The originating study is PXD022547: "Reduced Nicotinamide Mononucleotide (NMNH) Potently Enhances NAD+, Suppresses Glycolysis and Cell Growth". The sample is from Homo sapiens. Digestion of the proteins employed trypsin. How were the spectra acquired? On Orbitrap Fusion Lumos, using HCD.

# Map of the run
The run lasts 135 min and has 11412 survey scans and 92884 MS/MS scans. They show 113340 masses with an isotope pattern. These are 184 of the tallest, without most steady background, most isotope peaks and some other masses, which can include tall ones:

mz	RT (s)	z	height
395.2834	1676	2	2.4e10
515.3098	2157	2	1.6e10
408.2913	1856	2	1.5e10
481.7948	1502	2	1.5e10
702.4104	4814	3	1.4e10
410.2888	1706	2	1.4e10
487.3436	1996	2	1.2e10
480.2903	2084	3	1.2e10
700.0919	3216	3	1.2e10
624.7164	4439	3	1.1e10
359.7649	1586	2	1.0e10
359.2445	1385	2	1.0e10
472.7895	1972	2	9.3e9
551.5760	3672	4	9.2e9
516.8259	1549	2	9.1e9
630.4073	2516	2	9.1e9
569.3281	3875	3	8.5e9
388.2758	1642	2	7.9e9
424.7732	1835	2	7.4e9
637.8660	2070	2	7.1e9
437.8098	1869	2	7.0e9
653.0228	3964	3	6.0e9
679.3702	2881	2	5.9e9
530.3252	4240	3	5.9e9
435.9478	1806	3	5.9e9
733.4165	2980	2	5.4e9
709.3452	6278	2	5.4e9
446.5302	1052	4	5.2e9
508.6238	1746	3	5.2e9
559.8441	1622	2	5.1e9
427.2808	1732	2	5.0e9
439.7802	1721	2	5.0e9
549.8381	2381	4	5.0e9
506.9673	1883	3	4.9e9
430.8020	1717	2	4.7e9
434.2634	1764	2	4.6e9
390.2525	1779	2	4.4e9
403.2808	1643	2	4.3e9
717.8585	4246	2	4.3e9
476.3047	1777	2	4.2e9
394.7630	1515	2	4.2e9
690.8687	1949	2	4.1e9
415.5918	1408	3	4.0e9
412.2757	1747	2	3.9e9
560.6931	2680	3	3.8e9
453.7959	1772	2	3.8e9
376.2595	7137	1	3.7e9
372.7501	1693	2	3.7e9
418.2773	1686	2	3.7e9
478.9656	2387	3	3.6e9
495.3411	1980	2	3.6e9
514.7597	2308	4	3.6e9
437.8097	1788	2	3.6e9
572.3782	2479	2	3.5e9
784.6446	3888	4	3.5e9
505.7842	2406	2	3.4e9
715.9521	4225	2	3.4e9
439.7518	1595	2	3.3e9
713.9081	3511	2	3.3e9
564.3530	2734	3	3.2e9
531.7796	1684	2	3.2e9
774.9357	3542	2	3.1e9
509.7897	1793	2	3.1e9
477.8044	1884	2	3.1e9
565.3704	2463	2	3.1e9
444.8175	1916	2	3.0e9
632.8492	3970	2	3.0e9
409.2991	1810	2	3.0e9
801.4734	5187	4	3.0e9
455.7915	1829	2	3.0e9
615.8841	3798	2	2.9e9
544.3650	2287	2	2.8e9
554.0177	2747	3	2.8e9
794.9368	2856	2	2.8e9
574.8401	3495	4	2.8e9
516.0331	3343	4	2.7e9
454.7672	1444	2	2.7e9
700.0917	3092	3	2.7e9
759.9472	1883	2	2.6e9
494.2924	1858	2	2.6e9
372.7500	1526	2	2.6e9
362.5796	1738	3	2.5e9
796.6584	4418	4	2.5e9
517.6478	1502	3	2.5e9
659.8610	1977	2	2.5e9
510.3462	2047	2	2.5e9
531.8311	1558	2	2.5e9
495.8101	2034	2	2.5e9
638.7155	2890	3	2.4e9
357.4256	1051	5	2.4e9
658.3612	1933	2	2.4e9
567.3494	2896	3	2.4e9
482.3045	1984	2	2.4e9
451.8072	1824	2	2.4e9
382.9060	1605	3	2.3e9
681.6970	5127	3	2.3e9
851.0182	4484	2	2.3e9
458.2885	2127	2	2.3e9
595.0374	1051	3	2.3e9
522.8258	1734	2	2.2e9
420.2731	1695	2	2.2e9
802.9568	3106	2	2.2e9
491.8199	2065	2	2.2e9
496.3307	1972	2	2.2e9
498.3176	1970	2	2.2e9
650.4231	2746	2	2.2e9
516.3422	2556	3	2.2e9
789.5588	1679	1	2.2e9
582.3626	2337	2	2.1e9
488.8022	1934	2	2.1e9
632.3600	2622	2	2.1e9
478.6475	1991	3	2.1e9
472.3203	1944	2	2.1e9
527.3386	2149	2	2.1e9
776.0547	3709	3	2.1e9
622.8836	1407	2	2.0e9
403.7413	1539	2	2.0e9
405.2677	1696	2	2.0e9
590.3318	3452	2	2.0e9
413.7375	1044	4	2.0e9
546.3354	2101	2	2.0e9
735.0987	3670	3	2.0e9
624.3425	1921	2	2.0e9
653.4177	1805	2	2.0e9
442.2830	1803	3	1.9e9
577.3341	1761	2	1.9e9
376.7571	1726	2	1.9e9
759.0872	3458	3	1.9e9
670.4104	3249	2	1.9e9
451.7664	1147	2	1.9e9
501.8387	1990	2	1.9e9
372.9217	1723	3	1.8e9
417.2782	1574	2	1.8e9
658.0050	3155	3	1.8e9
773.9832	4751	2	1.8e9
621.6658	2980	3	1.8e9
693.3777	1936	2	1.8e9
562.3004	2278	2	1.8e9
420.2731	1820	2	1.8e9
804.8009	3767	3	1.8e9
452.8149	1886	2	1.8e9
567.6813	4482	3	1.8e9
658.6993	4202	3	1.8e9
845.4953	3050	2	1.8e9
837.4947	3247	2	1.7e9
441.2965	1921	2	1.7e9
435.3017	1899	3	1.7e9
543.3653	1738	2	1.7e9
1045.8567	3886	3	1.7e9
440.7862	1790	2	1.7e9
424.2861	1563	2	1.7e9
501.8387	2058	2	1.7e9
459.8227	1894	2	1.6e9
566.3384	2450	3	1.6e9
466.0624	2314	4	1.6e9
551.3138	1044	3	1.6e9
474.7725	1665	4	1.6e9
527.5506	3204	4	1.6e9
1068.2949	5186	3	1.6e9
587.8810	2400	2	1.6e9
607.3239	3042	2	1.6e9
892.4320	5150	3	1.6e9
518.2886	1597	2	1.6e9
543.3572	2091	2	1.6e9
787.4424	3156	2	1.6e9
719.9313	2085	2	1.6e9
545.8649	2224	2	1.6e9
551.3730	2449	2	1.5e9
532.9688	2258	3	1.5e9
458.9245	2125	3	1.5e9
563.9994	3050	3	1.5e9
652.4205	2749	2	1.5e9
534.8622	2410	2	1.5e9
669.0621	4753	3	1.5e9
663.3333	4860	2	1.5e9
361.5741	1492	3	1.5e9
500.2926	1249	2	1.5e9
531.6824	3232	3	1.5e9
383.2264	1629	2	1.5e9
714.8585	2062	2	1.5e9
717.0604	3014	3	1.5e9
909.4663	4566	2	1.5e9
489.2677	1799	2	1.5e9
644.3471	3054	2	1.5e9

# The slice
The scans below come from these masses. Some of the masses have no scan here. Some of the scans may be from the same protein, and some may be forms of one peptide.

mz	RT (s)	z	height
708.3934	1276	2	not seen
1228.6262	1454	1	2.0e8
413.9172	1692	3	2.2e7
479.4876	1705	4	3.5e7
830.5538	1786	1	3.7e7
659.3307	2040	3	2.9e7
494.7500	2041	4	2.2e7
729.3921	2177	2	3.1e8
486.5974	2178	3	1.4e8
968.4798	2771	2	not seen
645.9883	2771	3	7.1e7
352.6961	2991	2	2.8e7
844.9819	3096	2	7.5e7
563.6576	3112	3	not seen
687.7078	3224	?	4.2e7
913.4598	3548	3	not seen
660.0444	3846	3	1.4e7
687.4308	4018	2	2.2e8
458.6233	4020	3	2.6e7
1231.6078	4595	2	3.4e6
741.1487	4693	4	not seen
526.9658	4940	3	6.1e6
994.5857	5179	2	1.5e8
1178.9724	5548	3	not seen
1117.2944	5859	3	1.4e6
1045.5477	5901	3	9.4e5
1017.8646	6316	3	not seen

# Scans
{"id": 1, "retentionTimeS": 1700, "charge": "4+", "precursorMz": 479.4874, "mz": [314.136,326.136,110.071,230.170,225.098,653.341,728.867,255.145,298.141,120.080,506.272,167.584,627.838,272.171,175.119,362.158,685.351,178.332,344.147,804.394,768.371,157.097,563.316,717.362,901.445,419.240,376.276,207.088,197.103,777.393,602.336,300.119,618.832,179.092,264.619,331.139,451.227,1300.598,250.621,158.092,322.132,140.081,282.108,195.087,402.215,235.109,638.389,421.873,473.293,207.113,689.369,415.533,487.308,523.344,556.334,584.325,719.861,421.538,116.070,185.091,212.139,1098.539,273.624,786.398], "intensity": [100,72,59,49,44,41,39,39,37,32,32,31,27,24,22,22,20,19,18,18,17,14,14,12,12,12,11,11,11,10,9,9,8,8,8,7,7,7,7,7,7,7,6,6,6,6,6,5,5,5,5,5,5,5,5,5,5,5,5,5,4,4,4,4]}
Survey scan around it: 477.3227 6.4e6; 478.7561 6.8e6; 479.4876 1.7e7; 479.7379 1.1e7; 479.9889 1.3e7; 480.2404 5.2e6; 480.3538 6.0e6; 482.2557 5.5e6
Top candidate: HSHPSDEK(+229.16)DFSFPR
Chance of being right: 99%
From: Anion exchange protein 2 (SLC4A2, P04920)
Matched peaks: y1 +R = 175.119, y2 +P = 272.171, y3 +F = 419.240, y4 +S = 506.272, y5 +F = 653.341, y6 +D = 768.371, y7^2 +K(+229.16) = 563.316, y8^2 +E = 627.838, y9^2 +D = 685.351, y10^2 +S = 728.867, y11^2 +P = 777.393, b2 +HS = 225.098, b3 +H = 362.158, b5^2 +PS = 273.624, b6^2 +D = 331.139, b9^3 +EK(+229.16)D = 421.538, y1-NH3 = 158.092, y2-NH3 = 255.145, y3-NH3 = 402.215, y8-H2O^2 = 618.832, y10-H2O^2 = 719.861, b2-H2O = 207.088, b3-H2O = 344.147, b5-H2O^2 = 264.619, b6-H2O^2 = 322.132, a2 = 197.103, PS-CO internal = 157.097, PS internal = 185.091, FS-CO internal = 207.113, FS internal = 235.109, PSD-H2O internal = 282.108, PSD internal = 300.119, K(+229.16)D internal = 473.293, EK(+229.16) internal = 487.308, DEK(+229.16)-H2O internal = 584.325, DEK(+229.16) internal = 602.336, SDEK(+229.16) internal = 689.369, DEK(+229.16)D internal = 717.362, PSDEK(+229.16)D internal = 901.445, imm(H) = 110.071, imm(F) = 120.080, intact tag = 230.170, b9^3 iso1 = 421.873

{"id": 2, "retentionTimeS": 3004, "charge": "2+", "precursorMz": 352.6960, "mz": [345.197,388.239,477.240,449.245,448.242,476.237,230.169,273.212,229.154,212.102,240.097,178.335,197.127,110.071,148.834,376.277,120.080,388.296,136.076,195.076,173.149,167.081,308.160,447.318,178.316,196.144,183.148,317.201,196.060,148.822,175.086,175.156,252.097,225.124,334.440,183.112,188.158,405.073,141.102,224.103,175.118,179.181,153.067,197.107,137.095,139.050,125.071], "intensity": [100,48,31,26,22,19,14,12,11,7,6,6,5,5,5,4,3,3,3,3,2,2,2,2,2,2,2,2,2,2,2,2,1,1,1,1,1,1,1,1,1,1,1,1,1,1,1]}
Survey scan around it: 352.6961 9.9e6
Top candidate: unassigned

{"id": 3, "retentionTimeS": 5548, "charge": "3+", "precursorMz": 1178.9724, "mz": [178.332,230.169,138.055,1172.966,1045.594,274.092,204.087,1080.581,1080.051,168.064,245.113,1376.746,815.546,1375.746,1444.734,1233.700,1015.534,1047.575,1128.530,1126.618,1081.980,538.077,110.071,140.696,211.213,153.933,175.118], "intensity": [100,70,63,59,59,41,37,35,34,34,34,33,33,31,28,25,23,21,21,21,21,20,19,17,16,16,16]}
Top candidate: (+229.16)-LK(+229.16)DVQSMDELK(+229.16)DVYNHFLLYYGR picked at isotope +1
Chance of being right: 60%
Also possible: anything else, 40%
From: Transcription elongation factor SPT6 (SUPT6H, Q7KZ85), if the peptide is right
Matched peaks: y1 +R = 175.118, y11 = 1444.734, b3 +(+229.16)-LK(+229.16)D = 815.546, b8 = 1375.746, b12^2 = 1045.594, b15^2 +VYN = 1233.700, precursor-NH3^3 = 1172.966, imm(H) = 110.071, intact tag = 230.169, b8 iso1 = 1376.746

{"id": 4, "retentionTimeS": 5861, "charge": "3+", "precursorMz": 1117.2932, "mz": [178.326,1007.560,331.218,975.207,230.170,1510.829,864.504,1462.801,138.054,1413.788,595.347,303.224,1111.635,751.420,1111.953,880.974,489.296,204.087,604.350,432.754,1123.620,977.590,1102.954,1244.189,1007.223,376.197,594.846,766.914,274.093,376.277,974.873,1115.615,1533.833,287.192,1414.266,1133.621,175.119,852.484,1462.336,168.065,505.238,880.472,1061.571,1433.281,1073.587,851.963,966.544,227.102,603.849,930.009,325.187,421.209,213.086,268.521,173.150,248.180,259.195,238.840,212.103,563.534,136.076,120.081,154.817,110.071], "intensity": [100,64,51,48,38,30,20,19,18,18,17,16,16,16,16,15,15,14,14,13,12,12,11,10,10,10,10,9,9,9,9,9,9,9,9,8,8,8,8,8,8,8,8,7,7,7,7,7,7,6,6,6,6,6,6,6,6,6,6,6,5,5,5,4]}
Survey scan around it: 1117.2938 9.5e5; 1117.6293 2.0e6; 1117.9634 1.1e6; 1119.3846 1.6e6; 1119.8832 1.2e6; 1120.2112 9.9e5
Top candidate: (+229.16)-TPPPELLQTLTAVGGIGQLTAAK(+229.16)EESGGR
Chance of being right: 90%
From: Huntingtin (HTT, P42858)
Matched peaks: y1 +R = 175.119, y4 +SGG = 376.197, y5 +E = 505.238, y9 = 1133.621, y13^2 = 766.914, y15^2 +GI = 851.963, y16^2 +G = 880.472, y17^2 +V = 930.009, y27^3 = 974.873, y28^3 +P = 1007.223, b1 +(+229.16)-T = 331.218, b5 = 751.420, b6 +L = 864.504, b7 +L = 977.590, y9-H2O = 1115.615, y19-NH3^2 = 1007.560, a1 = 303.224, precursor-NH3^3 = 1111.635, PPPE internal = 421.209, intact tag = 230.170, y16^2 iso1 = 880.974

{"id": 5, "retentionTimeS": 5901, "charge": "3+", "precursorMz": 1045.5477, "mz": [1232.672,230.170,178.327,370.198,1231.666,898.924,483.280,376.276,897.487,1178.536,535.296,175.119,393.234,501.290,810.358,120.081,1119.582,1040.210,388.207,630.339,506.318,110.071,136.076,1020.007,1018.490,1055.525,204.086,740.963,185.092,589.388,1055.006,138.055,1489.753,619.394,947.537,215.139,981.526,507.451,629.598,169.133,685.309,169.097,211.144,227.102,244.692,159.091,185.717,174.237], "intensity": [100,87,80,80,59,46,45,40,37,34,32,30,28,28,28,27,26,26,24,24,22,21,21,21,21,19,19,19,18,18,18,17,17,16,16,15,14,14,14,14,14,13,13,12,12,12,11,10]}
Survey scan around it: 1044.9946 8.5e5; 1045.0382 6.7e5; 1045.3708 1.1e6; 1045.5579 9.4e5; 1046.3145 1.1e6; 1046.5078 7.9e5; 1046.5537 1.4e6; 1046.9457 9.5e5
Top candidate: (+229.16)-YLIYDIIK(+229.16)FNSQPVGDC(+57.02)DFNVR
Chance of being right: 90%
From: mRNA-capping enzyme (RNGTT, O60942)
Matched peaks: y1 +R = 175.119, y4 +FNV = 535.296, y6 +C(+57.02)D = 810.358, y10 = 1178.536, y17^2 = 1119.582, b1 +(+229.16)-Y = 393.234, b2 +L = 506.318, b5 +IYD = 897.487, b8^2 +IIK(+229.16) = 740.963, imm(F) = 120.081, imm(Y) = 136.076, intact tag = 230.170

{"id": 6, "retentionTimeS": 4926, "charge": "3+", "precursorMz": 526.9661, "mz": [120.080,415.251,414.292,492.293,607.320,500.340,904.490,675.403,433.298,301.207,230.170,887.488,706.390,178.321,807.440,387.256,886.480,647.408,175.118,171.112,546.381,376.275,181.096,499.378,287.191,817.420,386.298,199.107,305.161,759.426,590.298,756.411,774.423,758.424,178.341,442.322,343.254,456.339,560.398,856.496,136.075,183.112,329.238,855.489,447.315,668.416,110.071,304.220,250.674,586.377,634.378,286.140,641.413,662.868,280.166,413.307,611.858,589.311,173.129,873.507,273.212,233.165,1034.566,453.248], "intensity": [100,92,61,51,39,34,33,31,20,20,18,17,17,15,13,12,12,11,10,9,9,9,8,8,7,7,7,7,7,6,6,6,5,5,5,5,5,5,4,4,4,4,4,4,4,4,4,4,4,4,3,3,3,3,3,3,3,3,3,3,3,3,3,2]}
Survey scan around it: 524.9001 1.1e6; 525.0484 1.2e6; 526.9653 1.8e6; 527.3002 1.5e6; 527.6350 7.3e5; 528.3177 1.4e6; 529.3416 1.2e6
Top candidate: (+229.16)-GQIFPTVN(+0.98)GLFR
Chance of being right: 99%
From: Transcription elongation factor SPT6 (SUPT6H, Q7KZ85)
Matched peaks: y1 +R = 175.118, y4 +GLF = 492.293, y5 +N(+0.98) = 607.320, y6 +V = 706.390, y7 +T = 807.440, y8 +P = 904.490, b1 +(+229.16)-G = 287.191, b2 +Q = 415.251, b4 +IF = 675.403, b6 +PT = 873.507, y2-NH3 = 305.161, y5-NH3 = 590.298, y8-H2O = 886.480, b6-H2O = 855.489, a2 = 387.256, a3 = 500.340, a4 = 647.408, GL internal = 171.112, PT-H2O internal = 181.096, PT internal = 199.107, N(+0.98)GL internal = 286.140, imm(F) = 120.080, intact tag = 230.170, b6-H2O iso1 = 856.496

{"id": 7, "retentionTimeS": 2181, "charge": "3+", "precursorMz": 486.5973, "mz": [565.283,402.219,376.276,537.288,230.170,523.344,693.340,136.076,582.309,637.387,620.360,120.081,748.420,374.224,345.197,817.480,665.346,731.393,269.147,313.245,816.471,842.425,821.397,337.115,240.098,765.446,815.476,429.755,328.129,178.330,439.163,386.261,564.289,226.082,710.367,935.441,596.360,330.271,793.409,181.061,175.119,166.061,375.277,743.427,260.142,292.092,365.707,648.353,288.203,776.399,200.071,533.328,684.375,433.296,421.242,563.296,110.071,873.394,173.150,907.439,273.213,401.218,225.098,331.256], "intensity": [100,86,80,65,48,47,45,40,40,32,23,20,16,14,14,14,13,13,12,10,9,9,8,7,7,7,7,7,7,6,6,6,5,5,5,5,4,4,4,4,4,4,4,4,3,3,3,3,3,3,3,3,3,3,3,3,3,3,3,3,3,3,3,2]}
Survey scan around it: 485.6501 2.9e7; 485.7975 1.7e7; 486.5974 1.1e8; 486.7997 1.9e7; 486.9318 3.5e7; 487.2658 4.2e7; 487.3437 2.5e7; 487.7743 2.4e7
Top candidate: (+229.16)-DGYQQNFK(+229.16)
Chance of being right: 99%
From: Caprin-1 (CAPRIN1, Q14444)
Matched peaks: y1 +K(+229.16) = 376.276, y2 +F = 523.344, y3 +N = 637.387, y4 +Q = 765.446, b1 +(+229.16)-D = 345.197, b2 +G = 402.219, b3 +Y = 565.283, b4 +Q = 693.340, b5 +Q = 821.397, b6 +N = 935.441, y3-NH3 = 620.360, y4-NH3 = 748.420, a2 = 374.224, a3 = 537.288, a4 = 665.346, a5 = 793.409, imm(F) = 120.081, imm(Y) = 136.076, intact tag = 230.170

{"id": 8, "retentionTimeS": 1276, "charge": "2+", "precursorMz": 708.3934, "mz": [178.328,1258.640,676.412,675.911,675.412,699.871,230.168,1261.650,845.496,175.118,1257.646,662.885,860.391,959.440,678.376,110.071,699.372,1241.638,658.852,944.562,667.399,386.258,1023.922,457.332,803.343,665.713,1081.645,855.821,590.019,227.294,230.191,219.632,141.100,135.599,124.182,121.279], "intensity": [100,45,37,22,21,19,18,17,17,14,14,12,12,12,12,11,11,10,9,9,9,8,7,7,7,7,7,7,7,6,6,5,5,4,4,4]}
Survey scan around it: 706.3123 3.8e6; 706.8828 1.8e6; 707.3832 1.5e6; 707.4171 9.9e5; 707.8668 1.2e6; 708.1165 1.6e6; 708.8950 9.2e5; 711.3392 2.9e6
Top candidate: VK(+229.16)VGMTVHC(+57.02)R
Chance of being right: 99%
From: Transcription elongation factor SPT6 (SUPT6H, Q7KZ85)
Matched peaks: y1 +R = 175.118, y6 = 803.343, y7 +G = 860.391, y8 +V = 959.440, y9^2 +K(+229.16) = 658.852, b2 +VK(+229.16) = 457.332, b6 = 845.496, b7 +V = 944.562, b8 +H = 1081.645, b9 +C(+57.02) = 1241.638, precursor-H2O^2 = 699.372, precursor-NH3^2 = 699.871, imm(H) = 110.071, intact tag = 230.168

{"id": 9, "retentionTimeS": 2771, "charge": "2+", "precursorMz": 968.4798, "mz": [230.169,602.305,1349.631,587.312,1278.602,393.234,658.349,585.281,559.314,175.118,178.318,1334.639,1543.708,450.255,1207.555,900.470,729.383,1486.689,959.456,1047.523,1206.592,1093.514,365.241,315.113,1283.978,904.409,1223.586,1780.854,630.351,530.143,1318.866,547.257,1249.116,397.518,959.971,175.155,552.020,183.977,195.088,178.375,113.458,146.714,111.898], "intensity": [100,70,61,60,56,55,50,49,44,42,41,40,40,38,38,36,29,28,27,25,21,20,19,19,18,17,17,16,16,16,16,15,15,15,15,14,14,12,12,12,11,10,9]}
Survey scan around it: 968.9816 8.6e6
Top candidate: (+229.16)-YGHAAC(+57.02)FGLQPGC(+57.02)LR
Chance of being right: 99%
From: Thimet oligopeptidase (THOP1, P52888)
Matched peaks: y1 +R = 175.118, y5 = 602.305, y8 +GLQ = 900.470, y9 +F = 1047.523, y10 +C(+57.02) = 1207.555, y11 +A = 1278.602, y12 +A = 1349.631, y13 +H = 1486.689, y14 +G = 1543.708, b1 +(+229.16)-Y = 393.234, b2 +G = 450.255, b3 +H = 587.312, b4 +A = 658.349, b5 +A = 729.383, b8 +C(+57.02)FG = 1093.514, b8^2 = 547.257, b9 +L = 1206.592, b10 +Q = 1334.639, y5-NH3 = 585.281, a1 = 365.241, a3 = 559.314, a4 = 630.351, precursor-H2O^2 = 959.456, precursor-NH3^2 = 959.971, GH internal = 195.088, PGC(+57.02) internal = 315.113, intact tag = 230.169

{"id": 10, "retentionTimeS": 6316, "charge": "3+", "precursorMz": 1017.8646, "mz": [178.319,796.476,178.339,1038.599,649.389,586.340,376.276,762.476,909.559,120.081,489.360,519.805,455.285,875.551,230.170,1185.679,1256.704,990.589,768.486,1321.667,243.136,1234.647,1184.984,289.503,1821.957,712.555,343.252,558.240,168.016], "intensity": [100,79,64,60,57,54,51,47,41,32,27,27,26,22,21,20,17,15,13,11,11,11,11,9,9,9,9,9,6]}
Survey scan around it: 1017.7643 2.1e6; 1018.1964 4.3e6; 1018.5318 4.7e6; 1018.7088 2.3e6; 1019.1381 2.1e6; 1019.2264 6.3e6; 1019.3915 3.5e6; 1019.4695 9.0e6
Top candidate: (+229.16)-IQDPLIEFAQVC(+57.02)SSDEDILC(+57.02)LK(+229.16)
Chance of being right: 99%
From: Transcription elongation factor SPT6 (SUPT6H, Q7KZ85)
Matched peaks: y1 +K(+229.16) = 376.276, y2 +L = 489.360, y3 +C(+57.02) = 649.389, y4 +L = 762.476, y5 +I = 875.551, y6 +D = 990.589, y8 +DE = 1234.647, y9 +S = 1321.667, b1 +(+229.16)-I = 343.252, b3 +QD = 586.340, b5 +PL = 796.476, b6 +I = 909.559, b7 +E = 1038.599, b8 +F = 1185.679, b9 +A = 1256.704, imm(F) = 120.081, intact tag = 230.170

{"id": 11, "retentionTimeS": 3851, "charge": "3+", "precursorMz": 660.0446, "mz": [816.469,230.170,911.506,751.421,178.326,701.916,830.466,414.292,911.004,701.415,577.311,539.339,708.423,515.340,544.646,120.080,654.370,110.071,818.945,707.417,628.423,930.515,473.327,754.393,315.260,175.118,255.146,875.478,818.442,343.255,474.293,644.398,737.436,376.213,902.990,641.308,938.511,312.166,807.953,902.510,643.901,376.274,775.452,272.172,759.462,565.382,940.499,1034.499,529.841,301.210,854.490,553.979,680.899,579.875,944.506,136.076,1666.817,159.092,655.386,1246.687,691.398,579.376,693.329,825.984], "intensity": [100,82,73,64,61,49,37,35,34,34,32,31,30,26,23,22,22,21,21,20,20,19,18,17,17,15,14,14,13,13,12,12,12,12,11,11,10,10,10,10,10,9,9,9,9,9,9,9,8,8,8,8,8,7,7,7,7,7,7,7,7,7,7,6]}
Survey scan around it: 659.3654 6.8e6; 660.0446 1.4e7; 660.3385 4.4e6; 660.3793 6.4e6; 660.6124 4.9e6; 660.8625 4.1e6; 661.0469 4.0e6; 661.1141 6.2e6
Top candidate: (+229.16)-IMLK(+229.16)NVEDFTGPR
Chance of being right: 99%
From: Signal peptidase complex subunit 3 (SPCS3, P61009)
Matched peaks: y1 +R = 175.118, y2 +P = 272.172, y5 +FTG = 577.311, y9 = 1034.499, y12^2 +MLK(+229.16) = 818.442, b1 +(+229.16)-I = 343.255, b2 +M = 474.293, b5^2 +LK(+229.16)N = 529.841, b6^2 +V = 579.376, b7^2 +E = 643.901, b8^2 +D = 701.415, b12^2 = 902.510, y2-NH3 = 255.146, y3-NH3 = 312.166, b10-H2O^2 = 816.469, a1 = 315.260, precursor-NH3^3 = 654.370, imm(F) = 120.080, intact tag = 230.170, b6^2 iso1 = 579.875, b7^2 iso1 = 644.398, b8^2 iso1 = 701.916, y12^2 iso1 = 818.945

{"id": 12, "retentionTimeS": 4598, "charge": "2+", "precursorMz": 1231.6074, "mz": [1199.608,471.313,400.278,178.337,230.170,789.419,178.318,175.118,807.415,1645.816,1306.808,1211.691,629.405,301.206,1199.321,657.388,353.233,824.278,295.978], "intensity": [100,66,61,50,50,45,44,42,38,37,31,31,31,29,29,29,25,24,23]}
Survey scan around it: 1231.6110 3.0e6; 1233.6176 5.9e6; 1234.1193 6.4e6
Top candidate: (+229.16)-AVAWC(+57.02)PWQSNVLATGGGTSDR
Chance of being right: 90%
From: Cell division cycle protein 20 homolog (CDC20, Q12834)
Matched peaks: y1 +R = 175.118, y16 = 1645.816, b1 +(+229.16)-A = 301.206, b2 +V = 400.278, b3 +A = 471.313, b4 +W = 657.388, intact tag = 230.170

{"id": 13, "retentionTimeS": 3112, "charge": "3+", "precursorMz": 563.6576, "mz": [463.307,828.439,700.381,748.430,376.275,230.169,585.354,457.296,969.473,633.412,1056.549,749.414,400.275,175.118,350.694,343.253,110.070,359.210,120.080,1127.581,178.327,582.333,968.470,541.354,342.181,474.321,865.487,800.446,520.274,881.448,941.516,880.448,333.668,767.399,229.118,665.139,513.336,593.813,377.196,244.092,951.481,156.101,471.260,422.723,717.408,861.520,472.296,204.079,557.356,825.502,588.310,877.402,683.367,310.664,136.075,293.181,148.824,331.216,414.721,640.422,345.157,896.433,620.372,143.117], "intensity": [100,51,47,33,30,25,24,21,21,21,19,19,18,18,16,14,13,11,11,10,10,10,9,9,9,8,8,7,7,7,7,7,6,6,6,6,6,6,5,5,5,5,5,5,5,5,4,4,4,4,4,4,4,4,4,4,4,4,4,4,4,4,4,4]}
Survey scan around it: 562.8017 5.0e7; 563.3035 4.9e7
Top candidate: (+229.16)-LNQDQLDAVSK(+229.16)
Chance of being right: 99%
From: Caprin-1 (CAPRIN1, Q14444)
Matched peaks: y1 +K(+229.16) = 376.275, y2 +S = 463.307, y4 +AV = 633.412, y5 +D = 748.430, y6 +L = 861.520, b1 +(+229.16)-L = 343.253, b2 +N = 457.296, b3 +Q = 585.354, b4 +D = 700.381, b5 +Q = 828.439, b6 +L = 941.516, b7 +D = 1056.549, b8 +A = 1127.581, a3 = 557.356, a5 = 800.446, LD internal = 229.118, QD internal = 244.092, intact tag = 230.169

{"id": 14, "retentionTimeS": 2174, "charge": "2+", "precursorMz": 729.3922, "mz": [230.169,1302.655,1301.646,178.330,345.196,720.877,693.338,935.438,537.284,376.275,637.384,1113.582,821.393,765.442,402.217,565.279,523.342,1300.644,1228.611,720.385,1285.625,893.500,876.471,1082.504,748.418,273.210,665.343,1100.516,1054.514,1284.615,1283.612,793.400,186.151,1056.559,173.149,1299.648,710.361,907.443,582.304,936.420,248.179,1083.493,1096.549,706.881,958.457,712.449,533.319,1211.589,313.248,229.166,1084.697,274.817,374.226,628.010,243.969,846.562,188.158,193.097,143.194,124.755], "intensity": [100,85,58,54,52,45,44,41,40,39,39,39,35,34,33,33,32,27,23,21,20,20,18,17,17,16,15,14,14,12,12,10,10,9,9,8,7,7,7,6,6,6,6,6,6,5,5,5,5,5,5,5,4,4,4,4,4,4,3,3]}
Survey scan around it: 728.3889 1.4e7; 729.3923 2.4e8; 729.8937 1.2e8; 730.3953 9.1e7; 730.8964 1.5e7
The same neutral mass as scan 7, in a different charge state and at about the same time. Recurring here: that scan's b3, b4, b5, b6, y1, y2, y3 and y4.
Top candidate: (+229.16)-DGYQQNFK(+229.16)
Chance of being right: 99%
From: Caprin-1 (CAPRIN1, Q14444)
Matched peaks: y1 +K(+229.16) = 376.275, y2 +F = 523.342, y3 +N = 637.384, y4 +Q = 765.442, y5 +Q = 893.500, y6 +Y = 1056.559, y7 +G = 1113.582, b1 +(+229.16)-D = 345.196, b2 +G = 402.217, b3 +Y = 565.279, b4 +Q = 693.338, b5 +Q = 821.393, b6 +N = 935.438, b7 +F = 1082.504, y4-NH3 = 748.418, y5-NH3 = 876.471, y7-NH3 = 1096.549, a2 = 374.226, a3 = 537.284, a4 = 665.343, a5 = 793.400, a6 = 907.443, a7 = 1054.514, precursor-H2O^2 = 720.385, precursor-NH3^2 = 720.877, intact tag = 230.169

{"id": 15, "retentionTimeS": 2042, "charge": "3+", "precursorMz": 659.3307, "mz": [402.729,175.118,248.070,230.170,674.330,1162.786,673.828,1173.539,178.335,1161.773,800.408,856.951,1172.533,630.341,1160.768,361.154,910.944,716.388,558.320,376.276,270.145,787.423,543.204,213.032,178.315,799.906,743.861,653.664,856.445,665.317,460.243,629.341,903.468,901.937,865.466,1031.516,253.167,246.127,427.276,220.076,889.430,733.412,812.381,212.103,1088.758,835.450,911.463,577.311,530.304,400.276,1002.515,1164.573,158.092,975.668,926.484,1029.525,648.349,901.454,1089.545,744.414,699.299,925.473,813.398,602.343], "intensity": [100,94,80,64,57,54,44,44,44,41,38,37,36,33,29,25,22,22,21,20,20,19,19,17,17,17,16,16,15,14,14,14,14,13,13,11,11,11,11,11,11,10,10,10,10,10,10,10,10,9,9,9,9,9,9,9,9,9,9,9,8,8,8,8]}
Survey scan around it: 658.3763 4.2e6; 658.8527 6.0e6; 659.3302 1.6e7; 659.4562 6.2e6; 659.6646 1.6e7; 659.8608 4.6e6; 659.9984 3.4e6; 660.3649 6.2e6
Top candidate: SC(+57.02)ILRPGGSEDASAMLRR
Chance of being right: 90%
From: Thimet oligopeptidase (THOP1, P52888)
Matched peaks: y1 +R = 175.118, y6 = 733.412, y7^2 +A = 402.729, y8^2 +D = 460.243, y13^2 = 673.828, b2 +SC(+57.02) = 248.070, b3 +I = 361.154, b5 +LR = 630.341, b11 = 1172.533, y1-NH3 = 158.092, y3-NH3 = 427.276, y4-NH3 = 558.320, y6-NH3 = 716.388, y7-NH3 = 787.423, y13-NH3^2 = 665.317, y15-NH3^2 = 799.906, y16-NH3^2 = 856.445, a2 = 220.076, a5 = 602.343, precursor-NH3^3 = 653.664, PGG internal = 212.103, PGGSED internal = 543.204, y13^2 iso1 = 674.330, b11 iso1 = 1173.539

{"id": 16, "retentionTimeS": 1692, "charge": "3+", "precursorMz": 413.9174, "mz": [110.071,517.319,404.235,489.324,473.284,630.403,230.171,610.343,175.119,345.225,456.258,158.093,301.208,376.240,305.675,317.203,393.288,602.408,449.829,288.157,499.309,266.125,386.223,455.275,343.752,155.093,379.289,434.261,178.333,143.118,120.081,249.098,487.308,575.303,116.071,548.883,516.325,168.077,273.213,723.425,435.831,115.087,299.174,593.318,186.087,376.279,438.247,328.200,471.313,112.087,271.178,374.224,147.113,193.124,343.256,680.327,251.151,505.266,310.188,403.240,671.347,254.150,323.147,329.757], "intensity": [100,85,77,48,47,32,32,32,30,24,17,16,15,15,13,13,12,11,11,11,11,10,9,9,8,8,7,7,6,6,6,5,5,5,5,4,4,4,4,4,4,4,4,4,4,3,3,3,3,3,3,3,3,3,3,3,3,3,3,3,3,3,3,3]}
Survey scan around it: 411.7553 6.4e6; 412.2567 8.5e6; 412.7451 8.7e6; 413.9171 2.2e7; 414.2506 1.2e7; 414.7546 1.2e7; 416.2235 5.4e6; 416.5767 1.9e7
Top candidate: (+229.16)-SSLIHQGIR
Chance of being right: 99%
From: Cell division cycle protein 20 homolog (CDC20, Q12834)
Matched peaks: y1 +R = 175.119, y3 +GI = 345.225, y4 +Q = 473.284, y5 +H = 610.343, y5^2 = 305.675, y6 +I = 723.425, b1 +(+229.16)-S = 317.203, b2 +S = 404.235, b3 +L = 517.319, b4 +I = 630.403, y1-NH3 = 158.093, y2-NH3 = 271.178, y3-NH3 = 328.200, y4-H2O = 455.275, y4-NH3 = 456.258, y5-NH3 = 593.318, b2-H2O = 386.223, b3-H2O = 499.309, a2 = 376.240, a3 = 489.324, a4 = 602.408, QG internal = 186.087, IH internal = 251.151, HQ internal = 266.125, QGI internal = 299.174, HQG internal = 323.147, imm(H) = 110.071, imm(R-NH3) = 112.087, intact tag = 230.171

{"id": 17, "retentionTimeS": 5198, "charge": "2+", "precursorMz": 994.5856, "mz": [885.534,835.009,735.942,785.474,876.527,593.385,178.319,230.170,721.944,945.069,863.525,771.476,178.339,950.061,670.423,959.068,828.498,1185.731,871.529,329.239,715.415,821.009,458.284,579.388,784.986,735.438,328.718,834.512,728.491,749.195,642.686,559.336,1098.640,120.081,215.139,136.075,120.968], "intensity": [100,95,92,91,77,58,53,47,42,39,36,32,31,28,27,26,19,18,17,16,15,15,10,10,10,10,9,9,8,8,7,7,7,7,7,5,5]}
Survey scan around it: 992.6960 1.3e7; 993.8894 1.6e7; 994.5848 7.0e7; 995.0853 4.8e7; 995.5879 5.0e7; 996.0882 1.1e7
Top candidate: no reliable match

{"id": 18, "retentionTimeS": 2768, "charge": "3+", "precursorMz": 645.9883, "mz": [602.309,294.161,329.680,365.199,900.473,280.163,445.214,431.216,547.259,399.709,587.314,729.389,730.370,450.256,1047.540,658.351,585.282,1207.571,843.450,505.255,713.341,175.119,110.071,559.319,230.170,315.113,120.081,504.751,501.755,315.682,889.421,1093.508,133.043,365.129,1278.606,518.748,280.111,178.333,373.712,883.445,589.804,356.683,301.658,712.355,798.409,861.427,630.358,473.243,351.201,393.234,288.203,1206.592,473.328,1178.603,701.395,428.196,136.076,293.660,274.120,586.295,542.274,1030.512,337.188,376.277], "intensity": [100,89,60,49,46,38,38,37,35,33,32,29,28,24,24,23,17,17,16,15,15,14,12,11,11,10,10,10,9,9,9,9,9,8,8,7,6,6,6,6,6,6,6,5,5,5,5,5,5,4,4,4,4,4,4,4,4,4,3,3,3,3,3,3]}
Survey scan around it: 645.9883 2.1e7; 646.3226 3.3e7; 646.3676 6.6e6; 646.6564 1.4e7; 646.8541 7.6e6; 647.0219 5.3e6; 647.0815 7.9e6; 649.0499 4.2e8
Same neutral mass as scan 9, in a different charge state and at about the same time. The peaks in common include scan 9's b8^2, b9, y1, y5, y8, y9, y10 and y11.
Top candidate: (+229.16)-YGHAAC(+57.02)FGLQPGC(+57.02)LR
Chance of being right: 99%
From: Thimet oligopeptidase (THOP1, P52888)
Matched peaks: y1 +R = 175.119, y2 +L = 288.203, y4 +GC(+57.02) = 505.255, y5 +P = 602.309, y5^2 = 301.658, y6 +Q = 730.370, y7 +L = 843.450, y8 +G = 900.473, y9 +F = 1047.540, y10 +C(+57.02) = 1207.571, y11 +A = 1278.606, b1 +(+229.16)-Y = 393.234, b2 +G = 450.256, b3 +H = 587.314, b3^2 = 294.161, b4 +A = 658.351, b4^2 = 329.680, b5 +A = 729.389, b5^2 = 365.199, b6 +C(+57.02) = 889.421, b6^2 = 445.214, b7^2 +F = 518.748, b8 +G = 1093.508, b8^2 = 547.259, b9 +L = 1206.592, y5-NH3 = 585.282, y6-NH3 = 713.341, y8-NH3 = 883.445, y9-NH3 = 1030.512, a3 = 559.319, a4 = 630.358, a5 = 701.395, a6 = 861.427, a9 = 1178.603, C(+57.02)L internal = 274.120, PGC(+57.02) internal = 315.113, C(+57.02)FG internal = 365.129, PGC(+57.02)L internal = 428.196, imm(H) = 110.071, imm(F) = 120.081, imm(C(cam)) = 133.043, imm(Y) = 136.076, intact tag = 230.170

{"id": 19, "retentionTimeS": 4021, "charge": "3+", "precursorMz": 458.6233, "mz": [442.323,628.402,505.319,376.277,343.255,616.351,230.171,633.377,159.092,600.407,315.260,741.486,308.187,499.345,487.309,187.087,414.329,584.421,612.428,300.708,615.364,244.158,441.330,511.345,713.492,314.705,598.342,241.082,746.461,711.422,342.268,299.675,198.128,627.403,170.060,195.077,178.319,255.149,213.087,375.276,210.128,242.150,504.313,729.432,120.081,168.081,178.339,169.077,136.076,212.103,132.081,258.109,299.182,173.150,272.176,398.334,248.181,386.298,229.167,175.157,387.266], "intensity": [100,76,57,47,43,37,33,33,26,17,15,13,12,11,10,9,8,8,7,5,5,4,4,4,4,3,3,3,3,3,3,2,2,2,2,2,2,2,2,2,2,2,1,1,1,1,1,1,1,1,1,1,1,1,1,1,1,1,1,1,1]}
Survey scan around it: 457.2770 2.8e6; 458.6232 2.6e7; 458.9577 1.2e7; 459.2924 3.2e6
Top candidate: (+229.16)-IVWLQEK(+229.16)
Chance of being right: 99%
From: Thimet oligopeptidase (THOP1, P52888)
Matched peaks: y1 +K(+229.16) = 376.277, y2 +E = 505.319, y3 +Q = 633.377, y4 +L = 746.461, b1 +(+229.16)-I = 343.255, b2 +V = 442.323, b3 +W = 628.402, b4 +L = 741.486, y2-H2O = 487.309, y2-H2O^2 = 244.158, y3-H2O = 615.364, y3-NH3 = 616.351, y3-H2O^2 = 308.187, y4-NH3 = 729.432, a1 = 315.260, a2 = 414.329, a3 = 600.407, a4 = 713.492, LQ internal = 242.150, QE internal = 258.109, imm(W) = 159.092, intact tag = 230.171

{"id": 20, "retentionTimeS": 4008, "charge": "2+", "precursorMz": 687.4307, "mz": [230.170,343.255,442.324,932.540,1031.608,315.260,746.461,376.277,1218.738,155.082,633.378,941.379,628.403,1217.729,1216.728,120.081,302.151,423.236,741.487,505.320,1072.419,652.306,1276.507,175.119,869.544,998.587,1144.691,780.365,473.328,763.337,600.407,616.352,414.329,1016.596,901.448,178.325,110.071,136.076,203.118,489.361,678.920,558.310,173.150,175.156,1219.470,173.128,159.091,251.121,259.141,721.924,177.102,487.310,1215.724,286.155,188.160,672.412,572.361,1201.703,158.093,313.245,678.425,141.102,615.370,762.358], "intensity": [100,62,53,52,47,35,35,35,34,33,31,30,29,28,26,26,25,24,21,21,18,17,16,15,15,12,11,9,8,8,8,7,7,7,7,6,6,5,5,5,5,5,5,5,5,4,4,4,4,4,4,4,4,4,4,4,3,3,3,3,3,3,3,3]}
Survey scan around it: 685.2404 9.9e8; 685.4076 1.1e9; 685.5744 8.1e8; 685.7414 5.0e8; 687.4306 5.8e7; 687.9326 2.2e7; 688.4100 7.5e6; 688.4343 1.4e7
The same neutral mass as scan 19, at another charge and at about the same time. The peaks in common include that scan's b1, b2, b3, b4, y1, y2, y3 and y4.
Top candidate: (+229.16)-IVWLQEK(+229.16)
Chance of being right: 99%
From: Thimet oligopeptidase (THOP1, P52888)
Matched peaks: y1 +K(+229.16) = 376.277, y2 +E = 505.320, y3 +Q = 633.378, y4 +L = 746.461, y5 +W = 932.540, y6 +V = 1031.608, b1 +(+229.16)-I = 343.255, b2 +V = 442.324, b3 +W = 628.403, b4 +L = 741.487, b5 +Q = 869.544, b6 +E = 998.587, y2-H2O = 487.310, y3-H2O = 615.370, y3-NH3 = 616.352, a1 = 315.260, a2 = 414.329, a3 = 600.407, precursor-H2O^2 = 678.425, precursor-NH3^2 = 678.920, VW internal = 286.155, imm(W) = 159.091, intact tag = 230.170

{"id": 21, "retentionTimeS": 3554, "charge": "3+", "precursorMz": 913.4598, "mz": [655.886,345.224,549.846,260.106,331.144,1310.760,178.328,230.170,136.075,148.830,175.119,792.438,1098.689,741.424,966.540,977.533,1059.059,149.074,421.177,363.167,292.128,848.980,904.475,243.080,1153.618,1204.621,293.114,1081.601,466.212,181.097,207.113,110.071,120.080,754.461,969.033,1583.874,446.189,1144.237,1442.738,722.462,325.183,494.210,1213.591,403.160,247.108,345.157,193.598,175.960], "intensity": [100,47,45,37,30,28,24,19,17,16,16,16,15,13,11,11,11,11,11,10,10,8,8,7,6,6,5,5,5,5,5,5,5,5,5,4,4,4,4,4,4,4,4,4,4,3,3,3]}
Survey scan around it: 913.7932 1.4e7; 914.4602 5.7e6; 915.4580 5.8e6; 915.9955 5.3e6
Top candidate: MQAYQYEQISADPDK(+229.16)PLADGIR
Chance of being right: 99%
From: Transcription elongation factor SPT6 (SUPT6H, Q7KZ85)
Matched peaks: y1 +R = 175.119, y3 +GI = 345.224, y7 = 741.424, y8 +K(+229.16) = 1098.689, y8^2 = 549.846, y10 +PD = 1310.760, y10^2 = 655.886, y13 +SAD = 1583.874, y13^2 = 792.438, y14^2 +I = 848.980, y16^2 +EQ = 977.533, y17^2 +Y = 1059.059, y19^2 +YQ = 1204.621, b2 +MQ = 260.106, b3 +A = 331.144, b4 +Y = 494.210, b2-NH3 = 243.080, a4 = 466.212, YQ internal = 292.128, YE internal = 293.114, QAY internal = 363.167, imm(Y) = 136.075, intact tag = 230.170

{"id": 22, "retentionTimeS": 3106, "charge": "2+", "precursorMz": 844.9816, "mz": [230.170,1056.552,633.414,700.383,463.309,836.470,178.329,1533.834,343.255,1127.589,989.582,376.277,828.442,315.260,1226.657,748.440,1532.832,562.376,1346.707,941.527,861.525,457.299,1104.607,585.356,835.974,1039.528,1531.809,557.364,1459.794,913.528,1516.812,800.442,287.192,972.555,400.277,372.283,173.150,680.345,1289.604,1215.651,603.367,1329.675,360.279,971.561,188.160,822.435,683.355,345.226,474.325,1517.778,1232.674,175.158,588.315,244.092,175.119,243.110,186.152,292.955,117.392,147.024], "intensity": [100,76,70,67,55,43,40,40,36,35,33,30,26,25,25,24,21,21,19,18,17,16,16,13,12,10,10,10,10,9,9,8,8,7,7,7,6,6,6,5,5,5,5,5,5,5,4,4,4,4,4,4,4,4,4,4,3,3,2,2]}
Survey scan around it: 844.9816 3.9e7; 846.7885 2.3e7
The same neutral mass as scan 13, at another charge and at about the same time. The peaks in common include that scan's b6, b7, b8, y1, y2, y4, y5 and y6.
Top candidate: (+229.16)-LNQDQLDAVSK(+229.16)
Chance of being right: 99%
From: Caprin-1 (CAPRIN1, Q14444)
Matched peaks: y1 +K(+229.16) = 376.277, y2 +S = 463.309, y3 +V = 562.376, y4 +A = 633.414, y5 +D = 748.440, y6 +L = 861.525, y7 +Q = 989.582, y8 +D = 1104.607, y9 +Q = 1232.674, y10 +N = 1346.707, b1 +(+229.16)-L = 343.255, b2 +N = 457.299, b3 +Q = 585.356, b4 +D = 700.383, b5 +Q = 828.442, b6 +L = 941.527, b7 +D = 1056.552, b8 +A = 1127.589, b9 +V = 1226.657, y7-NH3 = 972.555, y9-NH3 = 1215.651, y10-NH3 = 1329.675, b4-NH3 = 683.355, b7-NH3 = 1039.528, a1 = 315.260, a3 = 557.364, a5 = 800.442, a6 = 913.528, precursor-H2O^2 = 835.974, precursor-NH3^2 = 836.470, NQ internal = 243.110, QD internal = 244.092, intact tag = 230.170

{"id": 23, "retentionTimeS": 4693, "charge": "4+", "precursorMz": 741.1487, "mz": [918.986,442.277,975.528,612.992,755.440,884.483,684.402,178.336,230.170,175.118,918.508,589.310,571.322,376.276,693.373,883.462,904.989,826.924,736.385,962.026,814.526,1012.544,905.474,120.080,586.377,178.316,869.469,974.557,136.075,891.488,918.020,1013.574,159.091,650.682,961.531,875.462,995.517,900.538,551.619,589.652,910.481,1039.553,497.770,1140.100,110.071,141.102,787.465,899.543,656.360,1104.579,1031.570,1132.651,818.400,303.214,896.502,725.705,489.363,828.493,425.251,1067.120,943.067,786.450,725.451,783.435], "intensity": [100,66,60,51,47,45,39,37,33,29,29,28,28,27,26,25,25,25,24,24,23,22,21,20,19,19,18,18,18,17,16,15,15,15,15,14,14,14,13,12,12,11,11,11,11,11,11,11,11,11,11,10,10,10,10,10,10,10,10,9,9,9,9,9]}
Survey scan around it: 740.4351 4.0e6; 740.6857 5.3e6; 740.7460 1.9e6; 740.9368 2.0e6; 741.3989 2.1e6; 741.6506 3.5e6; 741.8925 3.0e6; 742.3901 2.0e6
Top candidate: (+229.16)-RAPPGGC(+57.02)EERELALALQEALEPAVR
Chance of being right: 90%
From: Exosome complex component MTR3 (EXOSC6, Q5RKV6)
Matched peaks: y1 +R = 175.118, y4 +PAV = 442.277, y5 +E = 571.322, y6 +L = 684.402, y7 +A = 755.440, y8 +E = 884.483, y9 +Q = 1012.544, b13^2 = 826.924, b13^3 = 551.619, b14^2 +L = 883.462, b14^3 = 589.310, b15^2 +A = 918.986, b15^3 = 612.992, b16^2 +L = 975.528, b16^3 = 650.682, b17^2 +Q = 1039.553, b17^3 = 693.373, b18^3 +E = 736.385, y4-NH3 = 425.251, y9-NH3 = 995.517, y9-H2O^2 = 497.770, b13-NH3^2 = 818.400, b15-NH3^2 = 910.481, intact tag = 230.170

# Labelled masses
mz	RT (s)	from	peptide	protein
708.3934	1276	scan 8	VK(+229.16)VGMTVHC(+57.02)R	SUPT6H
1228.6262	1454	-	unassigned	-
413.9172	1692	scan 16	(+229.16)-SSLIHQGIR	CDC20
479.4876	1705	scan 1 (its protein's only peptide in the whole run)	HSHPSDEK(+229.16)DFSFPR	SLC4A2 (rests on one peptide)
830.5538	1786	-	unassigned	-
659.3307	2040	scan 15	SC(+57.02)ILRPGGSEDASAMLRR	THOP1
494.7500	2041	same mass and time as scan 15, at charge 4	SC(+57.02)ILRPGGSEDASAMLRR	THOP1
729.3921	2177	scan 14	(+229.16)-DGYQQNFK(+229.16)	CAPRIN1
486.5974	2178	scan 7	(+229.16)-DGYQQNFK(+229.16)	CAPRIN1
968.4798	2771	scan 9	(+229.16)-YGHAAC(+57.02)FGLQPGC(+57.02)LR	THOP1
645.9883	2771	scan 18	(+229.16)-YGHAAC(+57.02)FGLQPGC(+57.02)LR	THOP1
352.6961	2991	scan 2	unassigned	-
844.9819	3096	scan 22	(+229.16)-LNQDQLDAVSK(+229.16)	CAPRIN1
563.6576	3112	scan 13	(+229.16)-LNQDQLDAVSK(+229.16)	CAPRIN1
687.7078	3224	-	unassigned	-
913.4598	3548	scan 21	MQAYQYEQISADPDK(+229.16)PLADGIR	SUPT6H
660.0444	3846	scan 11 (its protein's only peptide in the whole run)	(+229.16)-IMLK(+229.16)NVEDFTGPR	SPCS3 (rests on one peptide)
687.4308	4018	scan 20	(+229.16)-IVWLQEK(+229.16)	THOP1
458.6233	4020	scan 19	(+229.16)-IVWLQEK(+229.16)	THOP1
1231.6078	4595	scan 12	(+229.16)-AVAWC(+57.02)PWQSNVLATGGGTSDR	CDC20
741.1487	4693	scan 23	(+229.16)-RAPPGGC(+57.02)EERELALALQEALEPAVR	EXOSC6
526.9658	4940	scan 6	(+229.16)-GQIFPTVN(+0.98)GLFR	SUPT6H
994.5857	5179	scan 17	unassigned	-
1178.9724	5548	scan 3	(+229.16)-LK(+229.16)DVQSMDELK(+229.16)DVYNHFLLYYGR picked at isotope +1 (uncertain)	SUPT6H, if the peptide is right
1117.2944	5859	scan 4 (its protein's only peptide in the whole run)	(+229.16)-TPPPELLQTLTAVGGIGQLTAAK(+229.16)EESGGR	HTT (rests on one peptide)
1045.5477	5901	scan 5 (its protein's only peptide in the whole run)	(+229.16)-YLIYDIIK(+229.16)FNSQPVGDC(+57.02)DFNVR	RNGTT (rests on one peptide)
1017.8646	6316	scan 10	(+229.16)-IQDPLIEFAQVC(+57.02)SSDEDILC(+57.02)LK(+229.16)	SUPT6H

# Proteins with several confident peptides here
- Scans 6, 8, 10 and 21: 4 peptides of Transcription elongation factor SPT6 (SUPT6H, Q7KZ85). These scans cover residues 420-441, 920-941, 1257-1266 and 1498-1509 of its 1726 residues. Scan 3 may belong here too.
- Scans 7, 13, 14 and 22: 2 peptides of Caprin-1 (CAPRIN1, Q14444). These scans cover residues 88-98 and 668-675 of its 709 residues.
- Scans 9, 15, 18, 19 and 20: 3 peptides of Thimet oligopeptidase (THOP1, P52888). These scans cover residues 122-128, 422-436 and 643-660 of its 689 residues.
- Scans 12 and 16: 2 peptides of Cell division cycle protein 20 homolog (CDC20, Q12834). These scans cover residues 360-380 and 491-499 of its 499 residues.